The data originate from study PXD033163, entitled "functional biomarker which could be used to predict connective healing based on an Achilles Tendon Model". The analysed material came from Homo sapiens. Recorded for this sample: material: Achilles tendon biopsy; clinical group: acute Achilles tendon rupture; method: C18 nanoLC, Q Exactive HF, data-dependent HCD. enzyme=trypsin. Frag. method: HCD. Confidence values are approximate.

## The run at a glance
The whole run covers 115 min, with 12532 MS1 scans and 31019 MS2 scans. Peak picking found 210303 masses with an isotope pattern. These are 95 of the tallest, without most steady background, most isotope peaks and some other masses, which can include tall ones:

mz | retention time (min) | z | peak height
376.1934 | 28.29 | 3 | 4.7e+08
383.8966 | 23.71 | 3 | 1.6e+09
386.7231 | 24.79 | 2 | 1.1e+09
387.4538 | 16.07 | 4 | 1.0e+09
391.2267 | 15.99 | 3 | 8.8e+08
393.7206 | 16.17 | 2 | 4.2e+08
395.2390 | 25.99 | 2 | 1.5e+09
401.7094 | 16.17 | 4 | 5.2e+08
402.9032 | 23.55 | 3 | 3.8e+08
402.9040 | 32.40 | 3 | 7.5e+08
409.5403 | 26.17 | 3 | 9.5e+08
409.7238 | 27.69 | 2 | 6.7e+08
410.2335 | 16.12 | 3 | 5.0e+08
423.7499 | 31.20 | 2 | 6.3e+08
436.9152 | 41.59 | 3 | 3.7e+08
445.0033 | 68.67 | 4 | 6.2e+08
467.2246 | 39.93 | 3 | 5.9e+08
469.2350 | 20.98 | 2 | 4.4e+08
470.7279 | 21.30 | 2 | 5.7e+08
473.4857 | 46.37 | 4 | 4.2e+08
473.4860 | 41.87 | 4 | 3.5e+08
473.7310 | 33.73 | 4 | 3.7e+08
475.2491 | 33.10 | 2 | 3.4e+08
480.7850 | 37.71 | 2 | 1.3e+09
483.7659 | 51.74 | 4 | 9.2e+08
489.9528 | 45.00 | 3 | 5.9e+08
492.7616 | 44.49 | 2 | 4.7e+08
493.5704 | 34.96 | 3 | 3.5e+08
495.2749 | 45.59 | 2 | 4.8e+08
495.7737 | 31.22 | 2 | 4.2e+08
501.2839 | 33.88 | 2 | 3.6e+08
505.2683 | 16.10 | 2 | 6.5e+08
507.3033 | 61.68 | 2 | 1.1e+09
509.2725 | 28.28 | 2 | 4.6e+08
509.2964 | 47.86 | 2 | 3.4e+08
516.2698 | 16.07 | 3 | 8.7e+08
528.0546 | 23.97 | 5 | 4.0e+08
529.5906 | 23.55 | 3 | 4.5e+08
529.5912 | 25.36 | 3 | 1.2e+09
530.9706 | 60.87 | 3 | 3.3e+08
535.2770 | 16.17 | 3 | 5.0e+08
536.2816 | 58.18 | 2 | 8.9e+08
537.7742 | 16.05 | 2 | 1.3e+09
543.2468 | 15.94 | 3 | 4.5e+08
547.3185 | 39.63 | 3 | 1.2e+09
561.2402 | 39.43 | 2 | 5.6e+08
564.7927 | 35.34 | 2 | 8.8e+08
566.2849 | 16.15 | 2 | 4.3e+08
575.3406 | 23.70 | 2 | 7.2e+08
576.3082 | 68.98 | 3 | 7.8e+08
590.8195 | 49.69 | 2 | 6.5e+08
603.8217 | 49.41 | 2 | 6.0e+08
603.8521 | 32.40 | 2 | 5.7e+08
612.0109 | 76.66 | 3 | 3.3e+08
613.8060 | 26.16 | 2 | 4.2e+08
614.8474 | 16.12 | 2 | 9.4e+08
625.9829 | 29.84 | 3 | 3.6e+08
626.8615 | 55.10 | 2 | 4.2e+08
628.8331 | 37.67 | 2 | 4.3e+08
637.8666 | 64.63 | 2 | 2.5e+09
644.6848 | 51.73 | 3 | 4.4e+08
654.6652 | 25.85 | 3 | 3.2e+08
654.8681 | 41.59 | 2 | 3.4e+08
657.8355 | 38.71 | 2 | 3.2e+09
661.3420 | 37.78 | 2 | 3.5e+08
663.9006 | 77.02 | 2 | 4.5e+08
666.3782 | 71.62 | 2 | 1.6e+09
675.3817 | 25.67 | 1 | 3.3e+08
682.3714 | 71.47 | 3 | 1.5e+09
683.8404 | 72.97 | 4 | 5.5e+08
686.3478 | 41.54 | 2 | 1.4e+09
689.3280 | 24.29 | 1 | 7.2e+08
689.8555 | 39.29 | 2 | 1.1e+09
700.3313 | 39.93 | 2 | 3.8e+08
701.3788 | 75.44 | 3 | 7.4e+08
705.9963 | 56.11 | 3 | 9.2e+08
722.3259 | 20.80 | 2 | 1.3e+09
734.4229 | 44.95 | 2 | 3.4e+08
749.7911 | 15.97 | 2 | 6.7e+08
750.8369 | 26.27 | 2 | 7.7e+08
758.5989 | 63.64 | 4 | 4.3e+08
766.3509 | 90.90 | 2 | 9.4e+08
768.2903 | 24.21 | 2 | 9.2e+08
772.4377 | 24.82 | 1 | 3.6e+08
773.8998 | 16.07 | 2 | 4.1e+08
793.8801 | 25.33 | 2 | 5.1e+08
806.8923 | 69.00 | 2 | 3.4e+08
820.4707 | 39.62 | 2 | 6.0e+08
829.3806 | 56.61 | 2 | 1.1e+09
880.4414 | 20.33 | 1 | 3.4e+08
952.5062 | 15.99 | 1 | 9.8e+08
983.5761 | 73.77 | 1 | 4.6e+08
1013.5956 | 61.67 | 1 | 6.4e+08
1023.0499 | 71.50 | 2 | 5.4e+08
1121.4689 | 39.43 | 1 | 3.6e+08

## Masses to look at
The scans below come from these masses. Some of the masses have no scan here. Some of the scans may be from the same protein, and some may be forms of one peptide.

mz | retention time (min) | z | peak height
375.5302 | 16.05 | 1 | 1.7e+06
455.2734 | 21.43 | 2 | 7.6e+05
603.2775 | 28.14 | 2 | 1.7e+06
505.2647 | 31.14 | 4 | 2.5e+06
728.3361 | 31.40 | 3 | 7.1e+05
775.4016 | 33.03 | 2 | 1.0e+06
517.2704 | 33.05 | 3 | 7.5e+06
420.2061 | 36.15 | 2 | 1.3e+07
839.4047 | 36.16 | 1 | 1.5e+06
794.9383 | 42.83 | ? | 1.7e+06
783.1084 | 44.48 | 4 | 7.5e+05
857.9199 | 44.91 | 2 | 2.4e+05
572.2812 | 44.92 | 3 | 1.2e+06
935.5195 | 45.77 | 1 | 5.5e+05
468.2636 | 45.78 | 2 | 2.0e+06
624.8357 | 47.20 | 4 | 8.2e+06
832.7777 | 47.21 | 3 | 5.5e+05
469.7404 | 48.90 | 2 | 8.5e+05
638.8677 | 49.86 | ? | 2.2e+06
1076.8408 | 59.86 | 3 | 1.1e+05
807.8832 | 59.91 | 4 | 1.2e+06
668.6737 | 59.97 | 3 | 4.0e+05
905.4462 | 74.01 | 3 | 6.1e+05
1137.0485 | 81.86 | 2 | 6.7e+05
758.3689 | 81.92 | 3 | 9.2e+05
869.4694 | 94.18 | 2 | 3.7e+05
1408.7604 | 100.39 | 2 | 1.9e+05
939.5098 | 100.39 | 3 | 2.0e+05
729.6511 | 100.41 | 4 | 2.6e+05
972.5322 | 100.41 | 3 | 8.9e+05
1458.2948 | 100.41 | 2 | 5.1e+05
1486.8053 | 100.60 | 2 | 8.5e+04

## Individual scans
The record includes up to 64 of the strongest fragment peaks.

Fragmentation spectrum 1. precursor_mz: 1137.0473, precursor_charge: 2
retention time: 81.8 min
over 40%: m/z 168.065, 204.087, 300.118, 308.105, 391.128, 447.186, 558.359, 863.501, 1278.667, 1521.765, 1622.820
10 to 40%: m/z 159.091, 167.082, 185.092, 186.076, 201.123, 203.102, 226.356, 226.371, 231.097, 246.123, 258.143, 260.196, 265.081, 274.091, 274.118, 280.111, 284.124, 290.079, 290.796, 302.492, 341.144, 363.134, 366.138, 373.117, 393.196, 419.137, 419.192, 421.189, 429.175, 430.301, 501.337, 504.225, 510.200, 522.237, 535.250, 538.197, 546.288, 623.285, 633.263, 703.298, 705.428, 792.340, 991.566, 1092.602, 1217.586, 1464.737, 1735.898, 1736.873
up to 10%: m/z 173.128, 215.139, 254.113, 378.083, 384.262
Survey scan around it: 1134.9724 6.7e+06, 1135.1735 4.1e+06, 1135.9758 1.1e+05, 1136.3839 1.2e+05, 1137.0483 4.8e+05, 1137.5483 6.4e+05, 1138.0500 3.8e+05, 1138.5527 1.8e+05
What it could be:
1. TEC(+57.02)FITGWGETQGTFGAGLLK | very strong, 99%
From: Plasminogen (PLG, P00747)
Assignments: 159.091 -> imm. W | 203.102 -> a2 | 215.139 -> IT internal | 231.097 -> b2 | 260.196 -> y2 | 280.111 -> C(+57.02)F-28 internal | 290.079 -> EC(+57.02) internal | 308.105 -> C(+57.02)F internal | 363.134 -> a3 | 373.117 -> b3-18 | 391.128 -> b3 | 421.189 -> C(+57.02)FI internal | 430.301 -> y4 | 501.337 -> y5 | 510.200 -> a4 | 522.237 -> C(+57.02)FIT internal | 538.197 -> b4 | 558.359 -> y6 | 633.263 -> b5-18 | 705.428 -> y7 | 863.501 -> y9 | 1092.602 -> y11 | 1278.667 -> y13 | 1464.737 -> y14 | 1521.765 -> y15 | 1622.820 -> y16 | 1735.898 -> y17

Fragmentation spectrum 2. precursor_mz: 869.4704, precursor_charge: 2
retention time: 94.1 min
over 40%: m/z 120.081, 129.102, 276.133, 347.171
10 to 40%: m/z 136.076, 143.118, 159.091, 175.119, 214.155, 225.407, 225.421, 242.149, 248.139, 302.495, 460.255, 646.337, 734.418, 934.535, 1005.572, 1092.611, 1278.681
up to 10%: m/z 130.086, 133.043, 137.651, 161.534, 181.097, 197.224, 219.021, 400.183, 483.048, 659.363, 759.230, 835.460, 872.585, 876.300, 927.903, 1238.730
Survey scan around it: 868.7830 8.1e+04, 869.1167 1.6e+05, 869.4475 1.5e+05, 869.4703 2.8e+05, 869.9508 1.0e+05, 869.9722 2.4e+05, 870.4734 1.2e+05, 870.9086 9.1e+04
What it could be:
1. (+57.02)-AFALWSAVTPLTFTR | moderate, 70%
From: Matrix metalloproteinase-9 (MMP9, P14780), if the peptide is right
Assignments: 120.081 -> imm. F | 159.091 -> imm. W | 175.119 -> y1 | 248.139 -> a2 | 276.133 -> b2 | 347.171 -> b3 | 460.255 -> b4 | 646.337 -> b5 | 734.418 -> y6 | 835.460 -> y7 | 934.535 -> y8 | 1005.572 -> y9 | 1092.611 -> y10 | 1278.681 -> y11

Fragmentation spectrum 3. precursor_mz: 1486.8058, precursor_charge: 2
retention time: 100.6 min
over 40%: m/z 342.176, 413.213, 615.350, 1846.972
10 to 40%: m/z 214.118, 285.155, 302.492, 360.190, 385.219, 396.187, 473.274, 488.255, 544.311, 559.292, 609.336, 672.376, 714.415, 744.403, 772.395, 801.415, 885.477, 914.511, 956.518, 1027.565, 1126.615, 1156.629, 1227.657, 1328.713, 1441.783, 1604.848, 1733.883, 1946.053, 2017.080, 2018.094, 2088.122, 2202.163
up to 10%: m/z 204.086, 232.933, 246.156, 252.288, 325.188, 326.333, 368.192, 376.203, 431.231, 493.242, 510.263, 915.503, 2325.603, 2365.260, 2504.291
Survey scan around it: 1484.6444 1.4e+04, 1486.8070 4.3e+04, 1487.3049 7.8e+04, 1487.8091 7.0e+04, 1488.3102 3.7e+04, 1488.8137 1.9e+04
What it could be:
1. (+57.02)-VGAGAPVYLAAVLEYLTAEILELAGNAAR | moderate, 75%
From: Histone H2AX (H2AX, P16104) (or a close relative), if the peptide is right
Assignments: 214.118 -> b2 | 246.156 -> y2 | 285.155 -> b3 | 325.188 -> GAPV internal | 342.176 -> b4 | 360.190 -> PVY internal | 385.219 -> a5 | 413.213 -> b5 | 431.231 -> y4 | 473.274 -> PVYL internal | 488.255 -> y5 | 510.263 -> b6 | 544.311 -> PVYLA internal | 559.292 -> y6 | 609.336 -> b7 | 615.350 -> PVYLAA internal | 672.376 -> y7 | 744.403 -> a8 | 772.395 -> b8 | 801.415 -> y8 | 885.477 -> b9 | 914.511 -> y9 | 956.518 -> b10 | 1027.565 -> b11 | 1126.615 -> b12 | 1156.629 -> y11 | 1227.657 -> y12 | 1328.713 -> y13 | 1441.783 -> y14 | 1604.848 -> y15 | 1733.883 -> y16 | 1846.972 -> y17 | 2017.080 -> y19 | 2018.094 -> y19 13C | 2088.122 -> y20

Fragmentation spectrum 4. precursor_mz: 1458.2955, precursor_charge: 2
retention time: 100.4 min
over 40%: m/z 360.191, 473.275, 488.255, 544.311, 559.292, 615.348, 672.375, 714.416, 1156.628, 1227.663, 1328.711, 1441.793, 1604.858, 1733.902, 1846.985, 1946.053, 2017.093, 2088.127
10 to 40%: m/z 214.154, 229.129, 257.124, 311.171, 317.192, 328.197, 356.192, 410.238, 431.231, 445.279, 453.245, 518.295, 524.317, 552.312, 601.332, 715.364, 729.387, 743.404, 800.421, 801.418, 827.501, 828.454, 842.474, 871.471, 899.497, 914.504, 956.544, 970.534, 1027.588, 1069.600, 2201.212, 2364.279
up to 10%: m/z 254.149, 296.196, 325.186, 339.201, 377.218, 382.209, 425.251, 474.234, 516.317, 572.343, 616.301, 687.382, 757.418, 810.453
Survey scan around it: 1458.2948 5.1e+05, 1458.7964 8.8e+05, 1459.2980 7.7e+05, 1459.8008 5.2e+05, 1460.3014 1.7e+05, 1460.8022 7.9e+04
What it could be:
1. VGAGAPVYLAAVLEYLTAEILELAGNAAR | very strong, 99%
From: Histone H2AX (H2AX, P16104) (or a close relative)
Assignments: 229.129 -> y2-17 | 257.124 -> NAA internal | 317.192 -> y3 | 325.186 -> GAPV internal | 328.197 -> a5 | 356.192 -> b5 | 360.191 -> PVY internal | 425.251 -> a6 | 431.231 -> y4 | 453.245 -> b6 | 473.275 -> PVYL internal | 488.255 -> y5 | 524.317 -> a7 | 544.311 -> PVYLA internal | 552.312 -> b7 | 559.292 -> y6 | 615.348 -> PVYLAA internal | 672.375 -> y7 | 801.418 -> y8 | 810.453 -> b9-18 | 828.454 -> b9 | 899.497 -> b10 | 914.504 -> y9 | 970.534 -> b11 | 1027.588 -> y10 | 1069.600 -> b12 | 1156.628 -> y11 | 1227.663 -> y12 | 1328.711 -> y13 | 1441.793 -> y14 | 1604.858 -> y15 | 1733.902 -> y16 | 1846.985 -> y17 | 1946.053 -> y18 | 2017.093 -> y19 | 2088.127 -> y20 | 2201.212 -> y21 | 2364.279 -> y22

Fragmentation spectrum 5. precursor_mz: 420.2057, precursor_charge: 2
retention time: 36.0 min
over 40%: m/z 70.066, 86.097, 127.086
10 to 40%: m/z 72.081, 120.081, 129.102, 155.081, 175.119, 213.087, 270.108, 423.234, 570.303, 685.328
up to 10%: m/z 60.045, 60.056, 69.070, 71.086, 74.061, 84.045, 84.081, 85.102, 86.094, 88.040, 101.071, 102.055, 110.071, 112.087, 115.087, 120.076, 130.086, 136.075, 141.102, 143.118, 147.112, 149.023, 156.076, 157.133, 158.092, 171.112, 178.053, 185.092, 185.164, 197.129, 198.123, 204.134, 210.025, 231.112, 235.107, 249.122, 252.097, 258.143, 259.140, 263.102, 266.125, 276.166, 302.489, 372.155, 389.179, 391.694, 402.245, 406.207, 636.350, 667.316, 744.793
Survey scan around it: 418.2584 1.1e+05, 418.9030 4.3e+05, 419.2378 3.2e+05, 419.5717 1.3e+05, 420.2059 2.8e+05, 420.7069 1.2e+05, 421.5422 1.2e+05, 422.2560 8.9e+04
What it could be:
1. GPDFFTR | very strong, 99%
From: Azurocidin (AZU1, P20160)
Assignments: 70.066 -> imm. P | 74.061 -> imm. T | 88.040 -> imm. D | 112.087 -> imm. R-17 | 120.081 -> imm. F | 127.086 -> a2 | 155.081 -> b2 | 158.092 -> y1-17 | 175.119 -> y1 | 185.092 -> PD-28 internal | 213.087 -> PD internal | 231.112 -> FT-18 internal | 235.107 -> DF-28 internal | 249.122 -> FT internal | 252.097 -> b3-18 | 259.140 -> y2-17 | 263.102 -> DF internal | 270.108 -> b3 | 276.166 -> y2 | 391.694 -> y6(2+) | 406.207 -> y3-17 | 423.234 -> y3 | 570.303 -> y4 | 667.316 -> y5-18 | 685.328 -> y5

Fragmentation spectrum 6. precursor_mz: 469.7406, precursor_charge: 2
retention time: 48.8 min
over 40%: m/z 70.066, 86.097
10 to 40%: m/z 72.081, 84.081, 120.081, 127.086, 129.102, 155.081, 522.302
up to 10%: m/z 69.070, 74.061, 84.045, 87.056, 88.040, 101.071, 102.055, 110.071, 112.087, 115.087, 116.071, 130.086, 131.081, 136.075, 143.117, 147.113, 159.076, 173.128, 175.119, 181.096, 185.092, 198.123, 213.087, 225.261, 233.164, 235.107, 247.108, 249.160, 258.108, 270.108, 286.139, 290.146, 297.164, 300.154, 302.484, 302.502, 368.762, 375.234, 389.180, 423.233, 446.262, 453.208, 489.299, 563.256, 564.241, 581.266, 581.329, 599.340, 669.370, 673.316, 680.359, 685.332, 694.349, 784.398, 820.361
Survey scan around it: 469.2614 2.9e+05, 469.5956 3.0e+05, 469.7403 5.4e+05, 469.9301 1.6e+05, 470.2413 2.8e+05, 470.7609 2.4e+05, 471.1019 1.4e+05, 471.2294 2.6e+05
Compared with scan 5, this peptide measures about 99.07 Da heavier. Shared peaks include scan 5's b2 and b3. Shifted by that mass: scan 5's y2 to 375.234 (y3 here), y3 to 522.302 (y4 here), y4 to 669.370 (y5 here), y5 to 784.398 (y6 here).
What it could be:
1. GPDFFTRV | strong, 95%
From: Azurocidin (AZU1, P20160)
Assignments: 70.066 -> imm. P | 72.081 -> imm. V | 74.061 -> imm. T | 88.040 -> imm. D | 112.087 -> imm. R-17 | 120.081 -> imm. F | 127.086 -> a2 | 155.081 -> b2 | 270.108 -> b3 | 375.234 -> y3 | 522.302 -> y4 | 564.241 -> b5 | 669.370 -> y5 | 784.398 -> y6

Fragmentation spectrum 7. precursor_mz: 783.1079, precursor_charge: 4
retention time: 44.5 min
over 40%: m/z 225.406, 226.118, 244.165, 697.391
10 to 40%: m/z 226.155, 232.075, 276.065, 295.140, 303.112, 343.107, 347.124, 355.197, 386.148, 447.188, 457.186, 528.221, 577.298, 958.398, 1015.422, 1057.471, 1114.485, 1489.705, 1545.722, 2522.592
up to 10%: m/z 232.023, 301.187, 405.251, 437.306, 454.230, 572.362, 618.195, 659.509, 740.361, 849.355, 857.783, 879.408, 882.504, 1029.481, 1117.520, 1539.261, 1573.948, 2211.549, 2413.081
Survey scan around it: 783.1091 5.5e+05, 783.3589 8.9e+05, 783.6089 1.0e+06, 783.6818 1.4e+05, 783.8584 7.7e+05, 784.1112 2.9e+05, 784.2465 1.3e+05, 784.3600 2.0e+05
What it could be:
1. (+57.02)-KLYDYC(+57.02)DVPQC(+57.02)AAPSFDC(+57.02)GKPQVEPK | very weak, 20%
2. KLYD(+57.02)YC(+57.02)DVPQC(+57.02)AAPSFDC(+57.02)GKPQVEPK | very weak, 15%
Localization is not certain.
From: Plasminogen (PLG, P00747), if the peptide is right
Assignments, assuming the first: 226.155 -> y2-18 | 244.165 -> y2 | 303.112 -> C(+57.02)AA internal | 355.197 -> y3-18 | 386.148 -> PQC(+57.02) internal | 447.188 -> PSFD internal | 454.230 -> PQVE internal | 457.186 -> PQC(+57.02)A internal | 528.221 -> PQC(+57.02)AA internal | 577.298 -> b4 | 697.391 -> y6 | 740.361 -> b5 | 882.504 -> y8 | 1015.422 -> b7 | 1114.485 -> b8

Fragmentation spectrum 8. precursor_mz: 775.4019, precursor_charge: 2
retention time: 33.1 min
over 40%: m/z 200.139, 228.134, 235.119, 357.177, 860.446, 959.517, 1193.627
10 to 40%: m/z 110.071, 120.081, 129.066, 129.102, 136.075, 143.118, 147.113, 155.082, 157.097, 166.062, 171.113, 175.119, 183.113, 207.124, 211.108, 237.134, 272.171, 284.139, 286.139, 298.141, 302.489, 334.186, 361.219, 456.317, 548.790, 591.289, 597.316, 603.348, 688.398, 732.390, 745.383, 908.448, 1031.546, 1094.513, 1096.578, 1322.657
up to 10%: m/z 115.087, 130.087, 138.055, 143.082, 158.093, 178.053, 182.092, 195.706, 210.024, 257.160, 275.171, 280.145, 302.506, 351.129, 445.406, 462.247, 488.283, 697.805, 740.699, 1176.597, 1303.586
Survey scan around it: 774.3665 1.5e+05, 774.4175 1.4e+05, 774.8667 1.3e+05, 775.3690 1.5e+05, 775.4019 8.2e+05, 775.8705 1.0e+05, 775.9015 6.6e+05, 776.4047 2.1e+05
What it could be:
1. NLEPHVQEIEVSR | very strong, 99%
From: Plasminogen (PLG, P00747)
Assignments: 110.071 -> imm. H | 158.093 -> y1-17 | 175.119 -> y1 | 200.139 -> a2 | 207.124 -> PH-28 internal | 211.108 -> b2-17 | 228.134 -> b2 | 235.119 -> PH internal | 237.134 -> HV internal | 334.186 -> PHV internal | 357.177 -> b3 | 361.219 -> y3 | 462.247 -> PHVQ internal | 548.790 -> y9(2+) | 591.289 -> b5 | 597.316 -> y10(2+) | 603.348 -> y5 | 732.390 -> y6 | 860.446 -> y7 | 959.517 -> y8 | 1096.578 -> y9 | 1176.597 -> y10-17 | 1193.627 -> y10

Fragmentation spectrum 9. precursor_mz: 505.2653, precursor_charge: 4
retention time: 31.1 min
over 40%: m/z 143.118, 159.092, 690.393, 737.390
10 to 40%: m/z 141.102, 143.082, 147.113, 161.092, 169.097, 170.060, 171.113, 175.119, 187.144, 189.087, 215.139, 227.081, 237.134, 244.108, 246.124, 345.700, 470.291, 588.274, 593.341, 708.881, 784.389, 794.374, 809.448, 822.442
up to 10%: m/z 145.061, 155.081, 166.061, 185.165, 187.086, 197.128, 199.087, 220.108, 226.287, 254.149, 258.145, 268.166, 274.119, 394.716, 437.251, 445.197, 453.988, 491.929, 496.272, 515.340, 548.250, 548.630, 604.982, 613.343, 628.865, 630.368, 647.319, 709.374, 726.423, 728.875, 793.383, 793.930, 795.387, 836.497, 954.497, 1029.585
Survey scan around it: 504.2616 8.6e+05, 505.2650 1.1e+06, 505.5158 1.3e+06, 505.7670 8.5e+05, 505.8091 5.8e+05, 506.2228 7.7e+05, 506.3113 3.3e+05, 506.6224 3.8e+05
What it could be:
1. TSWGLGC(+57.02)ARPNKPGVYVR | very strong, 99%
From: Plasminogen (PLG, P00747)
Assignments: 143.118 -> GL-28 internal | 155.081 -> PG internal | 159.092 -> imm. W | 161.092 -> a2 | 171.113 -> GL internal | 175.119 -> y1 | 189.087 -> b2 | 244.108 -> WG internal | 246.124 -> SW-28 internal | 254.149 -> PGV internal | 274.119 -> SW internal | 345.700 -> y6(2+) | 437.251 -> y3 | 445.197 -> GC(+57.02)AR internal | 491.929 -> y13(3+) | 548.630 -> y15(3+) | 593.341 -> y5 | 628.865 -> y11(2+) | 690.393 -> y6 | 708.881 -> y12(2+) | 728.875 -> y13-17(2+) | 737.390 -> y13(2+) | 793.930 -> y14(2+) | 822.442 -> y15(2+) | 1029.585 -> y9

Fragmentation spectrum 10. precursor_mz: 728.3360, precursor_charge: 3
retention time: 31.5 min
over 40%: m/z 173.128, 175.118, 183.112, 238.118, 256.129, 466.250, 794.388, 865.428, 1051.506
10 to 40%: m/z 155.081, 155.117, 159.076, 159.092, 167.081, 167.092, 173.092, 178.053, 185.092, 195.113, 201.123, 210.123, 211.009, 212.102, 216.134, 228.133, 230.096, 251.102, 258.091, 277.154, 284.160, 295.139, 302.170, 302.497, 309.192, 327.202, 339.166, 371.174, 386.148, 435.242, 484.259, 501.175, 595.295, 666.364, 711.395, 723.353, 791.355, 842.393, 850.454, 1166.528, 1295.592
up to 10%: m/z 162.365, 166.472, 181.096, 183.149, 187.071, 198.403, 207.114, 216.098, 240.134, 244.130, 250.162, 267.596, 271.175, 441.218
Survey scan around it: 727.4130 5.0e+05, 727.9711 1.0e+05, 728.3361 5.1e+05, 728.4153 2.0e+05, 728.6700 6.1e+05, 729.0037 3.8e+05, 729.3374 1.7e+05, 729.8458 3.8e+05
What it could be:
1. ATTVTGTPC(+57.02)QDWAAQEPH(+57.02)R | moderate, 75%
From: Plasminogen (PLG, P00747), if the peptide is right
Assignments: 155.081 -> b2-18 | 159.092 -> imm. W | 173.092 -> b2 | 175.118 -> y1 | 256.129 -> b3-18 | 284.160 -> TTV-18 internal | 302.170 -> TTV internal | 386.148 -> PC(+57.02)Q internal | 466.250 -> y3 | 501.175 -> PC(+57.02)QD internal | 595.295 -> y4 | 723.353 -> y5 | 794.388 -> y6 | 865.428 -> y7 | 1051.506 -> y8 | 1166.528 -> y9

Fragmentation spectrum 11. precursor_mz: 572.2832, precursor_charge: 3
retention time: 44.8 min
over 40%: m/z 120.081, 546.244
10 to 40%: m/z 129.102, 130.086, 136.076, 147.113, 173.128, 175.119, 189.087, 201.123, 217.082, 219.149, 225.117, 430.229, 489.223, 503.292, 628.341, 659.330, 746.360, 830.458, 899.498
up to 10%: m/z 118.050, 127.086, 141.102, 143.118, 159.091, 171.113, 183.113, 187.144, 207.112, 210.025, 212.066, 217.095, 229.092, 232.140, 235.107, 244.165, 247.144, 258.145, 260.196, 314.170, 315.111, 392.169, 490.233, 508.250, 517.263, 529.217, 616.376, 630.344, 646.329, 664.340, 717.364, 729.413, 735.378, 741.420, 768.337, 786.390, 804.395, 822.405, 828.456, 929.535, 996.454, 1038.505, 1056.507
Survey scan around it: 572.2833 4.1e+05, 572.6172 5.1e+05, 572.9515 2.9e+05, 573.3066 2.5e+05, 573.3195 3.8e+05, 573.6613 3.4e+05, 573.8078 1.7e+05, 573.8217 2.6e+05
What it could be:
1. EGLAHGVASFSLGPC(+57.02)GR | very strong, 99%
From: Azurocidin (AZU1, P20160)
Assignments: 120.081 -> imm. F | 143.118 -> GL-28 internal | 171.113 -> GL internal | 173.128 -> SL-28 internal | 175.119 -> y1 | 183.113 -> SL-18 internal | 201.123 -> SL internal | 207.112 -> SF-28 internal | 217.095 -> SF-18 internal | 232.140 -> y2 | 235.107 -> SF internal | 258.145 -> VAS internal | 315.111 -> GPC(+57.02) internal | 392.169 -> y3 | 489.223 -> y4 | 508.250 -> b5 | 529.217 -> y5-17 | 546.244 -> y5 | 646.329 -> b7-18 | 659.330 -> y6 | 664.340 -> b7 | 717.364 -> b8-18 | 735.378 -> b8 | 746.360 -> y7 | 804.395 -> b9-18 | 822.405 -> b9 | 1038.505 -> b11-18 | 1056.507 -> b11

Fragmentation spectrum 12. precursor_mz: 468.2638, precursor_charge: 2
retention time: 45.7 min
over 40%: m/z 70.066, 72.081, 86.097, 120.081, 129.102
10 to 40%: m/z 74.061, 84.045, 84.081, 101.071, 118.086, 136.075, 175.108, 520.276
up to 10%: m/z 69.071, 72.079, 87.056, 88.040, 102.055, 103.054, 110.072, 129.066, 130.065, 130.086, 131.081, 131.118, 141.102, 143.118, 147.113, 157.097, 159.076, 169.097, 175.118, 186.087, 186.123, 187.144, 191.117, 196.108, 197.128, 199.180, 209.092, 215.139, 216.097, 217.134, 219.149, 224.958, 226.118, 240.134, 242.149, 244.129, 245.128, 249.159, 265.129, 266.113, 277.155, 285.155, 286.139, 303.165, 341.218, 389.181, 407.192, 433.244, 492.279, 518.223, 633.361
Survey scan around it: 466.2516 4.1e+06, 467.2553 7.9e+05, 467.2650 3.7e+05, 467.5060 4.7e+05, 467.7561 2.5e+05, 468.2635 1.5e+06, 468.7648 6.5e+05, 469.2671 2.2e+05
What it could be:
1. DKYILQGV | very strong, 99%
From: Plasminogen (PLG, P00747) (or a close relative)
Assignments: 72.081 -> imm. V | 84.045 -> imm. Q-17 | 84.081 -> imm. K-17 | 86.097 -> imm. L/I | 88.040 -> a1 | 101.071 -> imm. Q | 118.086 -> y1 | 136.075 -> imm. Y | 157.097 -> y2-18 | 175.108 -> y2 | 226.118 -> b2-18 | 244.129 -> b2 | 285.155 -> y3-18 | 286.139 -> y3-17 | 303.165 -> y3 | 389.181 -> b3-18 | 407.192 -> b3 | 492.279 -> a4 | 520.276 -> b4 | 633.361 -> b5

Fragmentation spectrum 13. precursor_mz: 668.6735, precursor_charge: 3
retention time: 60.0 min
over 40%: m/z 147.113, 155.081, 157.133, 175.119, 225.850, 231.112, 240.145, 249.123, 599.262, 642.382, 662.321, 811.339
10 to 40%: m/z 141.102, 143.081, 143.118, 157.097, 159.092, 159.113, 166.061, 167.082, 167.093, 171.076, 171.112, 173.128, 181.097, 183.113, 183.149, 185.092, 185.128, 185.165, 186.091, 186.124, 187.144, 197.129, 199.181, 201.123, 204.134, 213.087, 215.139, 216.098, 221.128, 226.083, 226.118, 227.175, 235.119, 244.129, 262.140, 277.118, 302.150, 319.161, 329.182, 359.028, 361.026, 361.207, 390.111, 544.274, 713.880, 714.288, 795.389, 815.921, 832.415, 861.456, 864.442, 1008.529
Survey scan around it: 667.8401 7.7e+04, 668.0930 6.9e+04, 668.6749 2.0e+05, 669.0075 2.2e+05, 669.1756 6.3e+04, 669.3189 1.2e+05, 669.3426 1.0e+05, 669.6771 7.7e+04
What it could be:
1. EFPGFLENQK(+57.02)DPLAVDK | very weak, 20%
2. EFPGFLENQKD(+57.02)PLAVDK | very weak, 10%
3. EFPGFLE(+57.02)NQKDPLAVDK | very weak, 10%
Localization is not certain.
From: Protein S100-A10 (S100A10, P60903), if the peptide is right
Assignments, assuming the first: 147.113 -> y1 | 244.129 -> y2-18 | 249.123 -> a2 | 262.140 -> y2 | 277.118 -> b2 | 361.207 -> y3 | 642.382 -> y6 | 713.880 -> y12(2+) | 815.921 -> y14(2+)

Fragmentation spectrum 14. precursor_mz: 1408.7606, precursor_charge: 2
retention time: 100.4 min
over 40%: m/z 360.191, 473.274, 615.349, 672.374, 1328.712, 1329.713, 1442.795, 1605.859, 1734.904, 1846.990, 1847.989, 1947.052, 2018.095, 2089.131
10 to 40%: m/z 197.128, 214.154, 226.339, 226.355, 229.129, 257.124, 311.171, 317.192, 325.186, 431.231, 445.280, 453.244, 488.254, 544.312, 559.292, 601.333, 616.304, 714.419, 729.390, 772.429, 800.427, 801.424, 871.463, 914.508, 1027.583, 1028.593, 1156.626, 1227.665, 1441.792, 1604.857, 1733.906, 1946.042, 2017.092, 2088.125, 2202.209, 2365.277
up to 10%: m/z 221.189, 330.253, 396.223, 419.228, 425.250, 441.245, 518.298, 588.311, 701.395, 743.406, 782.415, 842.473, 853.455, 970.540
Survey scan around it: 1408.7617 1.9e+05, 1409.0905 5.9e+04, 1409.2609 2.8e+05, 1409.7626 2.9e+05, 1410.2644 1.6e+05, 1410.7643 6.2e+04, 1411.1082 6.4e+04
Compared with scan 4, the neutral mass is about 99.07 Da lighter. The two peak together, so the shorter may have broken off the longer in the ion source. The peaks in common include that scan's y13, y14, y15, y16, y17, y18, y19 and y20. Moved by the same mass: that scan's b5 to 257.124 (b4 here), b7 to 453.244 (b6 here), b9 to 729.390 (b8 here), b10 to 800.427 (b9 here), b11 to 871.463 (b10 here).
What it could be:
1. GAGAPVYLAAVLEYLTAEILELAGNAAR | very strong, 99%
From: Histone H2AX (H2AX, P16104) (or a close relative)
Assignments: 197.128 -> PV internal | 229.129 -> y2-17 | 257.124 -> b4 | 317.192 -> y3 | 325.186 -> GAPV internal | 360.191 -> PVY internal | 419.228 -> YLAA internal | 425.250 -> a6 | 431.231 -> y4 | 453.244 -> b6 | 473.274 -> PVYL internal | 488.254 -> y5 | 544.312 -> PVYLA internal | 559.292 -> y6 | 588.311 -> a7 | 615.349 -> PVYLAA internal | 616.304 -> b7 | 672.374 -> y7 | 701.395 -> a8 | 729.390 -> b8 | 772.429 -> a9 | 782.415 -> b9-18 | 800.427 -> b9 | 801.424 -> y8 | 853.455 -> b10-18 | 871.463 -> b10 | 914.508 -> y9 | 970.540 -> b11 | 1027.583 -> y10 | 1028.593 -> y10 13C | 1156.626 -> y11 | 1227.665 -> y12 | 1328.712 -> y13 | 1329.713 -> y13 13C | 1441.792 -> y14 | 1442.795 -> y14 13C | 1604.857 -> y15 | 1605.859 -> y15 13C | 1733.906 -> y16 | 1734.904 -> y16 13C | 1846.990 -> y17 | 1847.989 -> y17 13C | 1946.042 -> y18 | 2017.092 -> y19 | 2088.125 -> y20

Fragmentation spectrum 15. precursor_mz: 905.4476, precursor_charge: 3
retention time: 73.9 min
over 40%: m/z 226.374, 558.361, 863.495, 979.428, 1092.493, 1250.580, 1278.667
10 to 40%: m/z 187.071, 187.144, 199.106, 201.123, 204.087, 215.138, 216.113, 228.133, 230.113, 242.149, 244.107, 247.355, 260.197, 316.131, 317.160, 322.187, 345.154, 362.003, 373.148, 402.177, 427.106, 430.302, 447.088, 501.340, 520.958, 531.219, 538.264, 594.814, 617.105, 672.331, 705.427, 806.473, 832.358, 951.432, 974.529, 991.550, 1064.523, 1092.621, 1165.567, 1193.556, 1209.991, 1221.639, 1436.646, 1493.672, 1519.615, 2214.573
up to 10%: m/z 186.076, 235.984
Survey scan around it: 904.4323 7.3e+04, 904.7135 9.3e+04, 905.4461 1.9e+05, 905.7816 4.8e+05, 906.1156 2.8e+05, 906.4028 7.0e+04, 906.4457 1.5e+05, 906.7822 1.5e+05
Compared with scan 1, the neutral mass is about 441.24 Da heavier. Recurring here: that scan's y2, y4, y5, y6, y7, y9 and y13. Moved by the same mass: that scan's b2 to 672.331 (b6 here), b3 to 832.358 (b7 here), b4 to 979.428 (b8 here).
What it could be:
1. VADRTEC(+57.02)FITGWGETQGTFGAGLLK | very strong, 99%
From: Plasminogen (PLG, P00747)
Assignments: 187.071 -> AD internal | 187.144 -> y3(2+) | 215.138 -> IT internal | 216.113 -> GW-28 internal | 230.113 -> TQ internal | 242.149 -> AGL internal | 244.107 -> GW internal | 260.197 -> y2 | 345.154 -> TGW internal | 373.148 -> WGE internal | 402.177 -> TGWG internal | 430.302 -> y4 | 501.340 -> y5 | 558.361 -> y6 | 672.331 -> b6 | 705.427 -> y7 | 806.473 -> y8 | 832.358 -> b7 | 863.495 -> y9 | 951.432 -> a8 | 974.529 -> y10-17 | 979.428 -> b8 | 991.550 -> y10 | 1165.567 -> a10 | 1193.556 -> b10 | 1221.639 -> y12 | 1250.580 -> b11 | 1278.667 -> y13 | 1436.646 -> b12 | 1493.672 -> b13

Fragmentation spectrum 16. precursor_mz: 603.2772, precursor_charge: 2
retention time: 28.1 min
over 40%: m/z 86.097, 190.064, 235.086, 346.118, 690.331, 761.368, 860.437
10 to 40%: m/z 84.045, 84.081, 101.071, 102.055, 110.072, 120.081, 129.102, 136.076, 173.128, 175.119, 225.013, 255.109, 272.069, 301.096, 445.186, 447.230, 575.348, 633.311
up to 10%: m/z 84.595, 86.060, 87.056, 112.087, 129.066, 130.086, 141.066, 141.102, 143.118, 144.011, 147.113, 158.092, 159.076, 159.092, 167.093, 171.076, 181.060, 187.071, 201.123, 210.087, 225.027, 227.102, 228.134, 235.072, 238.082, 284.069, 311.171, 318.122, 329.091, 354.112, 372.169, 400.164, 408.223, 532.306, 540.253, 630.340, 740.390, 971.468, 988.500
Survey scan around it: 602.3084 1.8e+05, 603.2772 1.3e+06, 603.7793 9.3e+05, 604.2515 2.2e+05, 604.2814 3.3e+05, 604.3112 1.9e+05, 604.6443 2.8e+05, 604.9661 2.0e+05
What it could be:
1. (+57.02)-C(+57.02)QVAGWGSQR | strong, 90%
From: Azurocidin (AZU1, P20160)
Assignments: 84.045 -> imm. Q-17 | 101.071 -> imm. Q | 112.087 -> imm. R-17 | 129.066 -> AG internal | 158.092 -> y1-17 | 159.092 -> imm. W | 175.119 -> y1 | 190.064 -> a1 | 228.134 -> QV internal | 318.122 -> a2 | 329.091 -> b2-17 | 346.118 -> b2 | 372.169 -> AGWG internal | 445.186 -> b3 | 447.230 -> y4 | 633.311 -> y5 | 690.331 -> y6 | 761.368 -> y7 | 860.437 -> y8 | 971.468 -> y9-17 | 988.500 -> y9

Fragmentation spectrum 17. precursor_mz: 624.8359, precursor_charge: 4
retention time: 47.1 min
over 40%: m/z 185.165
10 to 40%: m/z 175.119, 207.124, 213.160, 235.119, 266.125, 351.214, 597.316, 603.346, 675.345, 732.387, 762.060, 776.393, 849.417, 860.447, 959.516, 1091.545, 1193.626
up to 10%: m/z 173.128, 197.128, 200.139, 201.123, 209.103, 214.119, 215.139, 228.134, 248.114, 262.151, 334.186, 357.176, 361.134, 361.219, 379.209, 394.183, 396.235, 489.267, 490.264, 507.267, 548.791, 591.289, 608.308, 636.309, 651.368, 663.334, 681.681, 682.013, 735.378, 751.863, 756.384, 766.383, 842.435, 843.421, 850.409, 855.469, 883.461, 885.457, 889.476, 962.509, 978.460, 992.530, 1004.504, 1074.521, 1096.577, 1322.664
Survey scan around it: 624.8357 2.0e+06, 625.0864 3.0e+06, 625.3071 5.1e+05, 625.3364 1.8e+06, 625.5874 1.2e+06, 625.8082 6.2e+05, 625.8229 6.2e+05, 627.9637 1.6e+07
Against scan 8, this peptide measures about 946.53 Da heavier. Shared peaks include scan 8's y5, y6, y7, y8, y9, y9(2+), y10 and y10(2+).
What it could be:
1. VILGAHQEVNLEPHVQEIEVSR | very strong, 99%
From: Plasminogen (PLG, P00747)
Assignments: 175.119 -> y1 | 185.165 -> a2 | 200.139 -> NL-28 internal | 207.124 -> PH-28 internal | 209.103 -> AH internal | 213.160 -> b2 | 214.119 -> VN internal | 228.134 -> NL internal | 235.119 -> PH internal | 262.151 -> y2 | 266.125 -> HQ internal | 334.186 -> PHV internal | 357.176 -> QEV internal | 361.219 -> y3 | 379.209 -> LGAH internal | 394.183 -> GAHQ internal | 490.264 -> y4 | 548.791 -> y9(2+) | 591.289 -> PHVQE internal | 597.316 -> y10(2+) | 603.346 -> y5 | 681.681 -> y17(3+) | 682.013 -> y17(3+) 13C | 732.387 -> y6 | 762.060 -> y20(3+) | 842.435 -> y7-18 | 843.421 -> y7-17 | 860.447 -> y7 | 959.516 -> y8 | 1096.577 -> y9 | 1193.626 -> y10 | 1322.664 -> y11
Probable co-eluting peptide: SASDLTWDNLK/2 at m/z 625.31, with 361.134 -> b4 | 489.267 -> y4 | 675.345 -> y5 | 776.393 -> y6 | 889.476 -> y7 | 1004.504 -> y8

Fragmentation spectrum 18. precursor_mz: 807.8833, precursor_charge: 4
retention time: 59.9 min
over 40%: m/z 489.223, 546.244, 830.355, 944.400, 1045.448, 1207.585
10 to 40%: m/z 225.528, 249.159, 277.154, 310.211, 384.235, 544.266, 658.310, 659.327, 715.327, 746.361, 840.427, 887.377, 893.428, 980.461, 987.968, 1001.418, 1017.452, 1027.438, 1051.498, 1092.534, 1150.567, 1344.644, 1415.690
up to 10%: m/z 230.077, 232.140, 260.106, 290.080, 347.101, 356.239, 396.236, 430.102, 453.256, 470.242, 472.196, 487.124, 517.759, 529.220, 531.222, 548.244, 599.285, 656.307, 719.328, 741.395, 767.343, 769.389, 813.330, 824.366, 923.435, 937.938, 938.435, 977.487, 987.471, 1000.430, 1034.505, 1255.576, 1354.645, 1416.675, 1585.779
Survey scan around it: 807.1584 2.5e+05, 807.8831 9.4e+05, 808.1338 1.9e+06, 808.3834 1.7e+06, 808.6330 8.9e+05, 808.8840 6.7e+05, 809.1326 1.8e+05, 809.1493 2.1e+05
Against scan 11, the neutral mass is about 1513.68 Da heavier. Shared peaks include that scan's y2, y4, y5, y6 and y7.
What it could be:
1. RGGIC(+57.02)NGDGGTPLVC(+57.02)EGLAHGVASFSLGPC(+57.02)GR | very strong, 99%
From: Azurocidin (AZU1, P20160)
Assignments: 230.077 -> GDG internal | 232.140 -> y2 | 260.106 -> VC(+57.02) internal | 290.080 -> C(+57.02)E internal | 310.211 -> PLV internal | 347.101 -> C(+57.02)EG internal | 356.239 -> a4 | 384.235 -> b4 | 470.242 -> PLVC(+57.02) internal | 472.196 -> y4-17 | 489.223 -> y4 | 529.220 -> y5-17 | 544.266 -> b5 | 546.244 -> y5 | 599.285 -> PLVC(+57.02)E internal | 656.307 -> PLVC(+57.02)EG internal | 658.310 -> b6 | 659.327 -> y6 | 715.327 -> b7 | 746.361 -> y7 | 813.330 -> b8-17 | 830.355 -> b8 | 887.377 -> b9 | 893.428 -> y8 | 937.938 -> y18(2+) | 938.435 -> y18(2+) 13C | 944.400 -> b10 | 980.461 -> y9 | 987.471 -> y19(2+) | 987.968 -> y19(2+) 13C | 1017.452 -> a11 | 1027.438 -> b11-18 | 1045.448 -> b11 | 1051.498 -> y10 | 1092.534 -> y21(2+) | 1150.567 -> y11 | 1207.585 -> y12 | 1255.576 -> b13 | 1344.644 -> y13 | 1354.645 -> b14 | 1415.690 -> y14 | 1585.779 -> y16

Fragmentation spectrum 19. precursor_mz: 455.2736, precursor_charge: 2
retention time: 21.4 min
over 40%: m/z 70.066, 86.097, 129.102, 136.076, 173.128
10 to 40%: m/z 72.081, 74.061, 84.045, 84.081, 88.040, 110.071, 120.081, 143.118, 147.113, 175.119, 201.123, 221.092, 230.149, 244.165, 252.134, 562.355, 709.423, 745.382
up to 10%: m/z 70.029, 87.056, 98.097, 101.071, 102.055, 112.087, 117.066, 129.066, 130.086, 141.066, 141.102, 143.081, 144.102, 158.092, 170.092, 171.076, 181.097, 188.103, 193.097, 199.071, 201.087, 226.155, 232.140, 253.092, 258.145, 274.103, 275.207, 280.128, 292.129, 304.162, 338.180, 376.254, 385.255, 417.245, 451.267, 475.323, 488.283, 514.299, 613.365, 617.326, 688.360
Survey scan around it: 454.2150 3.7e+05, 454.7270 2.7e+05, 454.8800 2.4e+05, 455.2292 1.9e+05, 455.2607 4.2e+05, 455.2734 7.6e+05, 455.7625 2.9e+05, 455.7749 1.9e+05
What it could be:
1. SLFSVTKK | strong, 95%
From: Plasminogen (PLG, P00747) (or a close relative)
Assignments: 72.081 -> imm. V | 74.061 -> imm. T | 84.081 -> imm. K-17 | 86.097 -> imm. L/I | 120.081 -> imm. F | 129.102 -> y1-18 | 130.086 -> y1-17 | 147.113 -> y1 | 173.128 -> a2 | 201.123 -> b2 | 275.207 -> y2 | 376.254 -> y3 | 475.323 -> y4 | 562.355 -> y5 | 617.326 -> b6-18 | 709.423 -> y6

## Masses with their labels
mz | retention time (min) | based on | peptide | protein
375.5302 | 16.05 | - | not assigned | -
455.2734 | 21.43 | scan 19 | SLFSVTKK | PLG (or a close relative)
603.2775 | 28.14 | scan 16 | (+57.02)-C(+57.02)QVAGWGSQR | AZU1
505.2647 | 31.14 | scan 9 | TSWGLGC(+57.02)ARPNKPGVYVR | PLG
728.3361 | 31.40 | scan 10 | ATTVTGTPC(+57.02)QDWAAQEPH(+57.02)R (uncertain) | PLG, if the peptide is right
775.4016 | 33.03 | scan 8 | NLEPHVQEIEVSR | PLG
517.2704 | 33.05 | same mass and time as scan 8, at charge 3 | NLEPHVQEIEVSR | PLG
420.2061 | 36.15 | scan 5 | GPDFFTR | AZU1
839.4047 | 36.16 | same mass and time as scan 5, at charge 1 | GPDFFTR | AZU1
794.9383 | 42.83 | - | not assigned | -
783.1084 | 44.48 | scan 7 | (+57.02)-KLYDYC(+57.02)DVPQC(+57.02)AAPSFDC(+57.02)GKPQVEPK (only a guess) | PLG, if the peptide is right
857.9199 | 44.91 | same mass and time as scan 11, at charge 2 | EGLAHGVASFSLGPC(+57.02)GR | AZU1
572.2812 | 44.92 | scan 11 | EGLAHGVASFSLGPC(+57.02)GR | AZU1
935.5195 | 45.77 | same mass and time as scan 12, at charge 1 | DKYILQGV | PLG (or a close relative)
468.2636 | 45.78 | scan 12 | DKYILQGV | PLG (or a close relative)
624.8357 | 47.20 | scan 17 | VILGAHQEVNLEPHVQEIEVSR | PLG
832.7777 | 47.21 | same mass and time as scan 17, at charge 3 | VILGAHQEVNLEPHVQEIEVSR | PLG
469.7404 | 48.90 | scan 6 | GPDFFTRV | AZU1
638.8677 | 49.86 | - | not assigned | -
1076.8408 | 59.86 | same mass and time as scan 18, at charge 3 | RGGIC(+57.02)NGDGGTPLVC(+57.02)EGLAHGVASFSLGPC(+57.02)GR | AZU1
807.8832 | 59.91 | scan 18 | RGGIC(+57.02)NGDGGTPLVC(+57.02)EGLAHGVASFSLGPC(+57.02)GR | AZU1
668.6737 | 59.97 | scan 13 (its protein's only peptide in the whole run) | EFPGFLENQK(+57.02)DPLAVDK (only a guess) | S100A10, if the peptide is right (rests on one peptide)
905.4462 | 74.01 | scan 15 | VADRTEC(+57.02)FITGWGETQGTFGAGLLK | PLG
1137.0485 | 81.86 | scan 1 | TEC(+57.02)FITGWGETQGTFGAGLLK | PLG
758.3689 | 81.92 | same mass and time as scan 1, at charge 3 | TEC(+57.02)FITGWGETQGTFGAGLLK | PLG
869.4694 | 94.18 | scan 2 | (+57.02)-AFALWSAVTPLTFTR (uncertain) | MMP9, if the peptide is right
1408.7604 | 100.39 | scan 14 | GAGAPVYLAAVLEYLTAEILELAGNAAR | H2AX (or a close relative)
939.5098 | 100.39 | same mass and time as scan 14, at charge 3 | GAGAPVYLAAVLEYLTAEILELAGNAAR | H2AX (or a close relative)
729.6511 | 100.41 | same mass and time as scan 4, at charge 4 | VGAGAPVYLAAVLEYLTAEILELAGNAAR | H2AX (or a close relative)
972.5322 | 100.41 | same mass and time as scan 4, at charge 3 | VGAGAPVYLAAVLEYLTAEILELAGNAAR | H2AX (or a close relative)
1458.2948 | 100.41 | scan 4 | VGAGAPVYLAAVLEYLTAEILELAGNAAR | H2AX (or a close relative)
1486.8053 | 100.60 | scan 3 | (+57.02)-VGAGAPVYLAAVLEYLTAEILELAGNAAR (uncertain) | H2AX (or a close relative), if the peptide is right

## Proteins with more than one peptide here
- Scans 1, 8, 9, 12, 15, 17 and 19: 7 peptides of Plasminogen (PLG, P00747). These scans cover residues 32-39, 635-656, 693-717 and 770-795 of its 810 residues. 2 of the peptides could also come from a close relative. Scans 7 and 10 may belong here too.
- Scans 4 and 14: 2 peptides of Histone H2AX (H2AX, P16104). These scans cover residues 44-72 of its 143 residues. Each could also come from a close relative. Scan 3 may belong here too.
- Scans 5, 6, 11, 16 and 18: 5 peptides of Azurocidin (AZU1, P20160). These scans cover residues 149-158 and 193-232 of its 251 residues.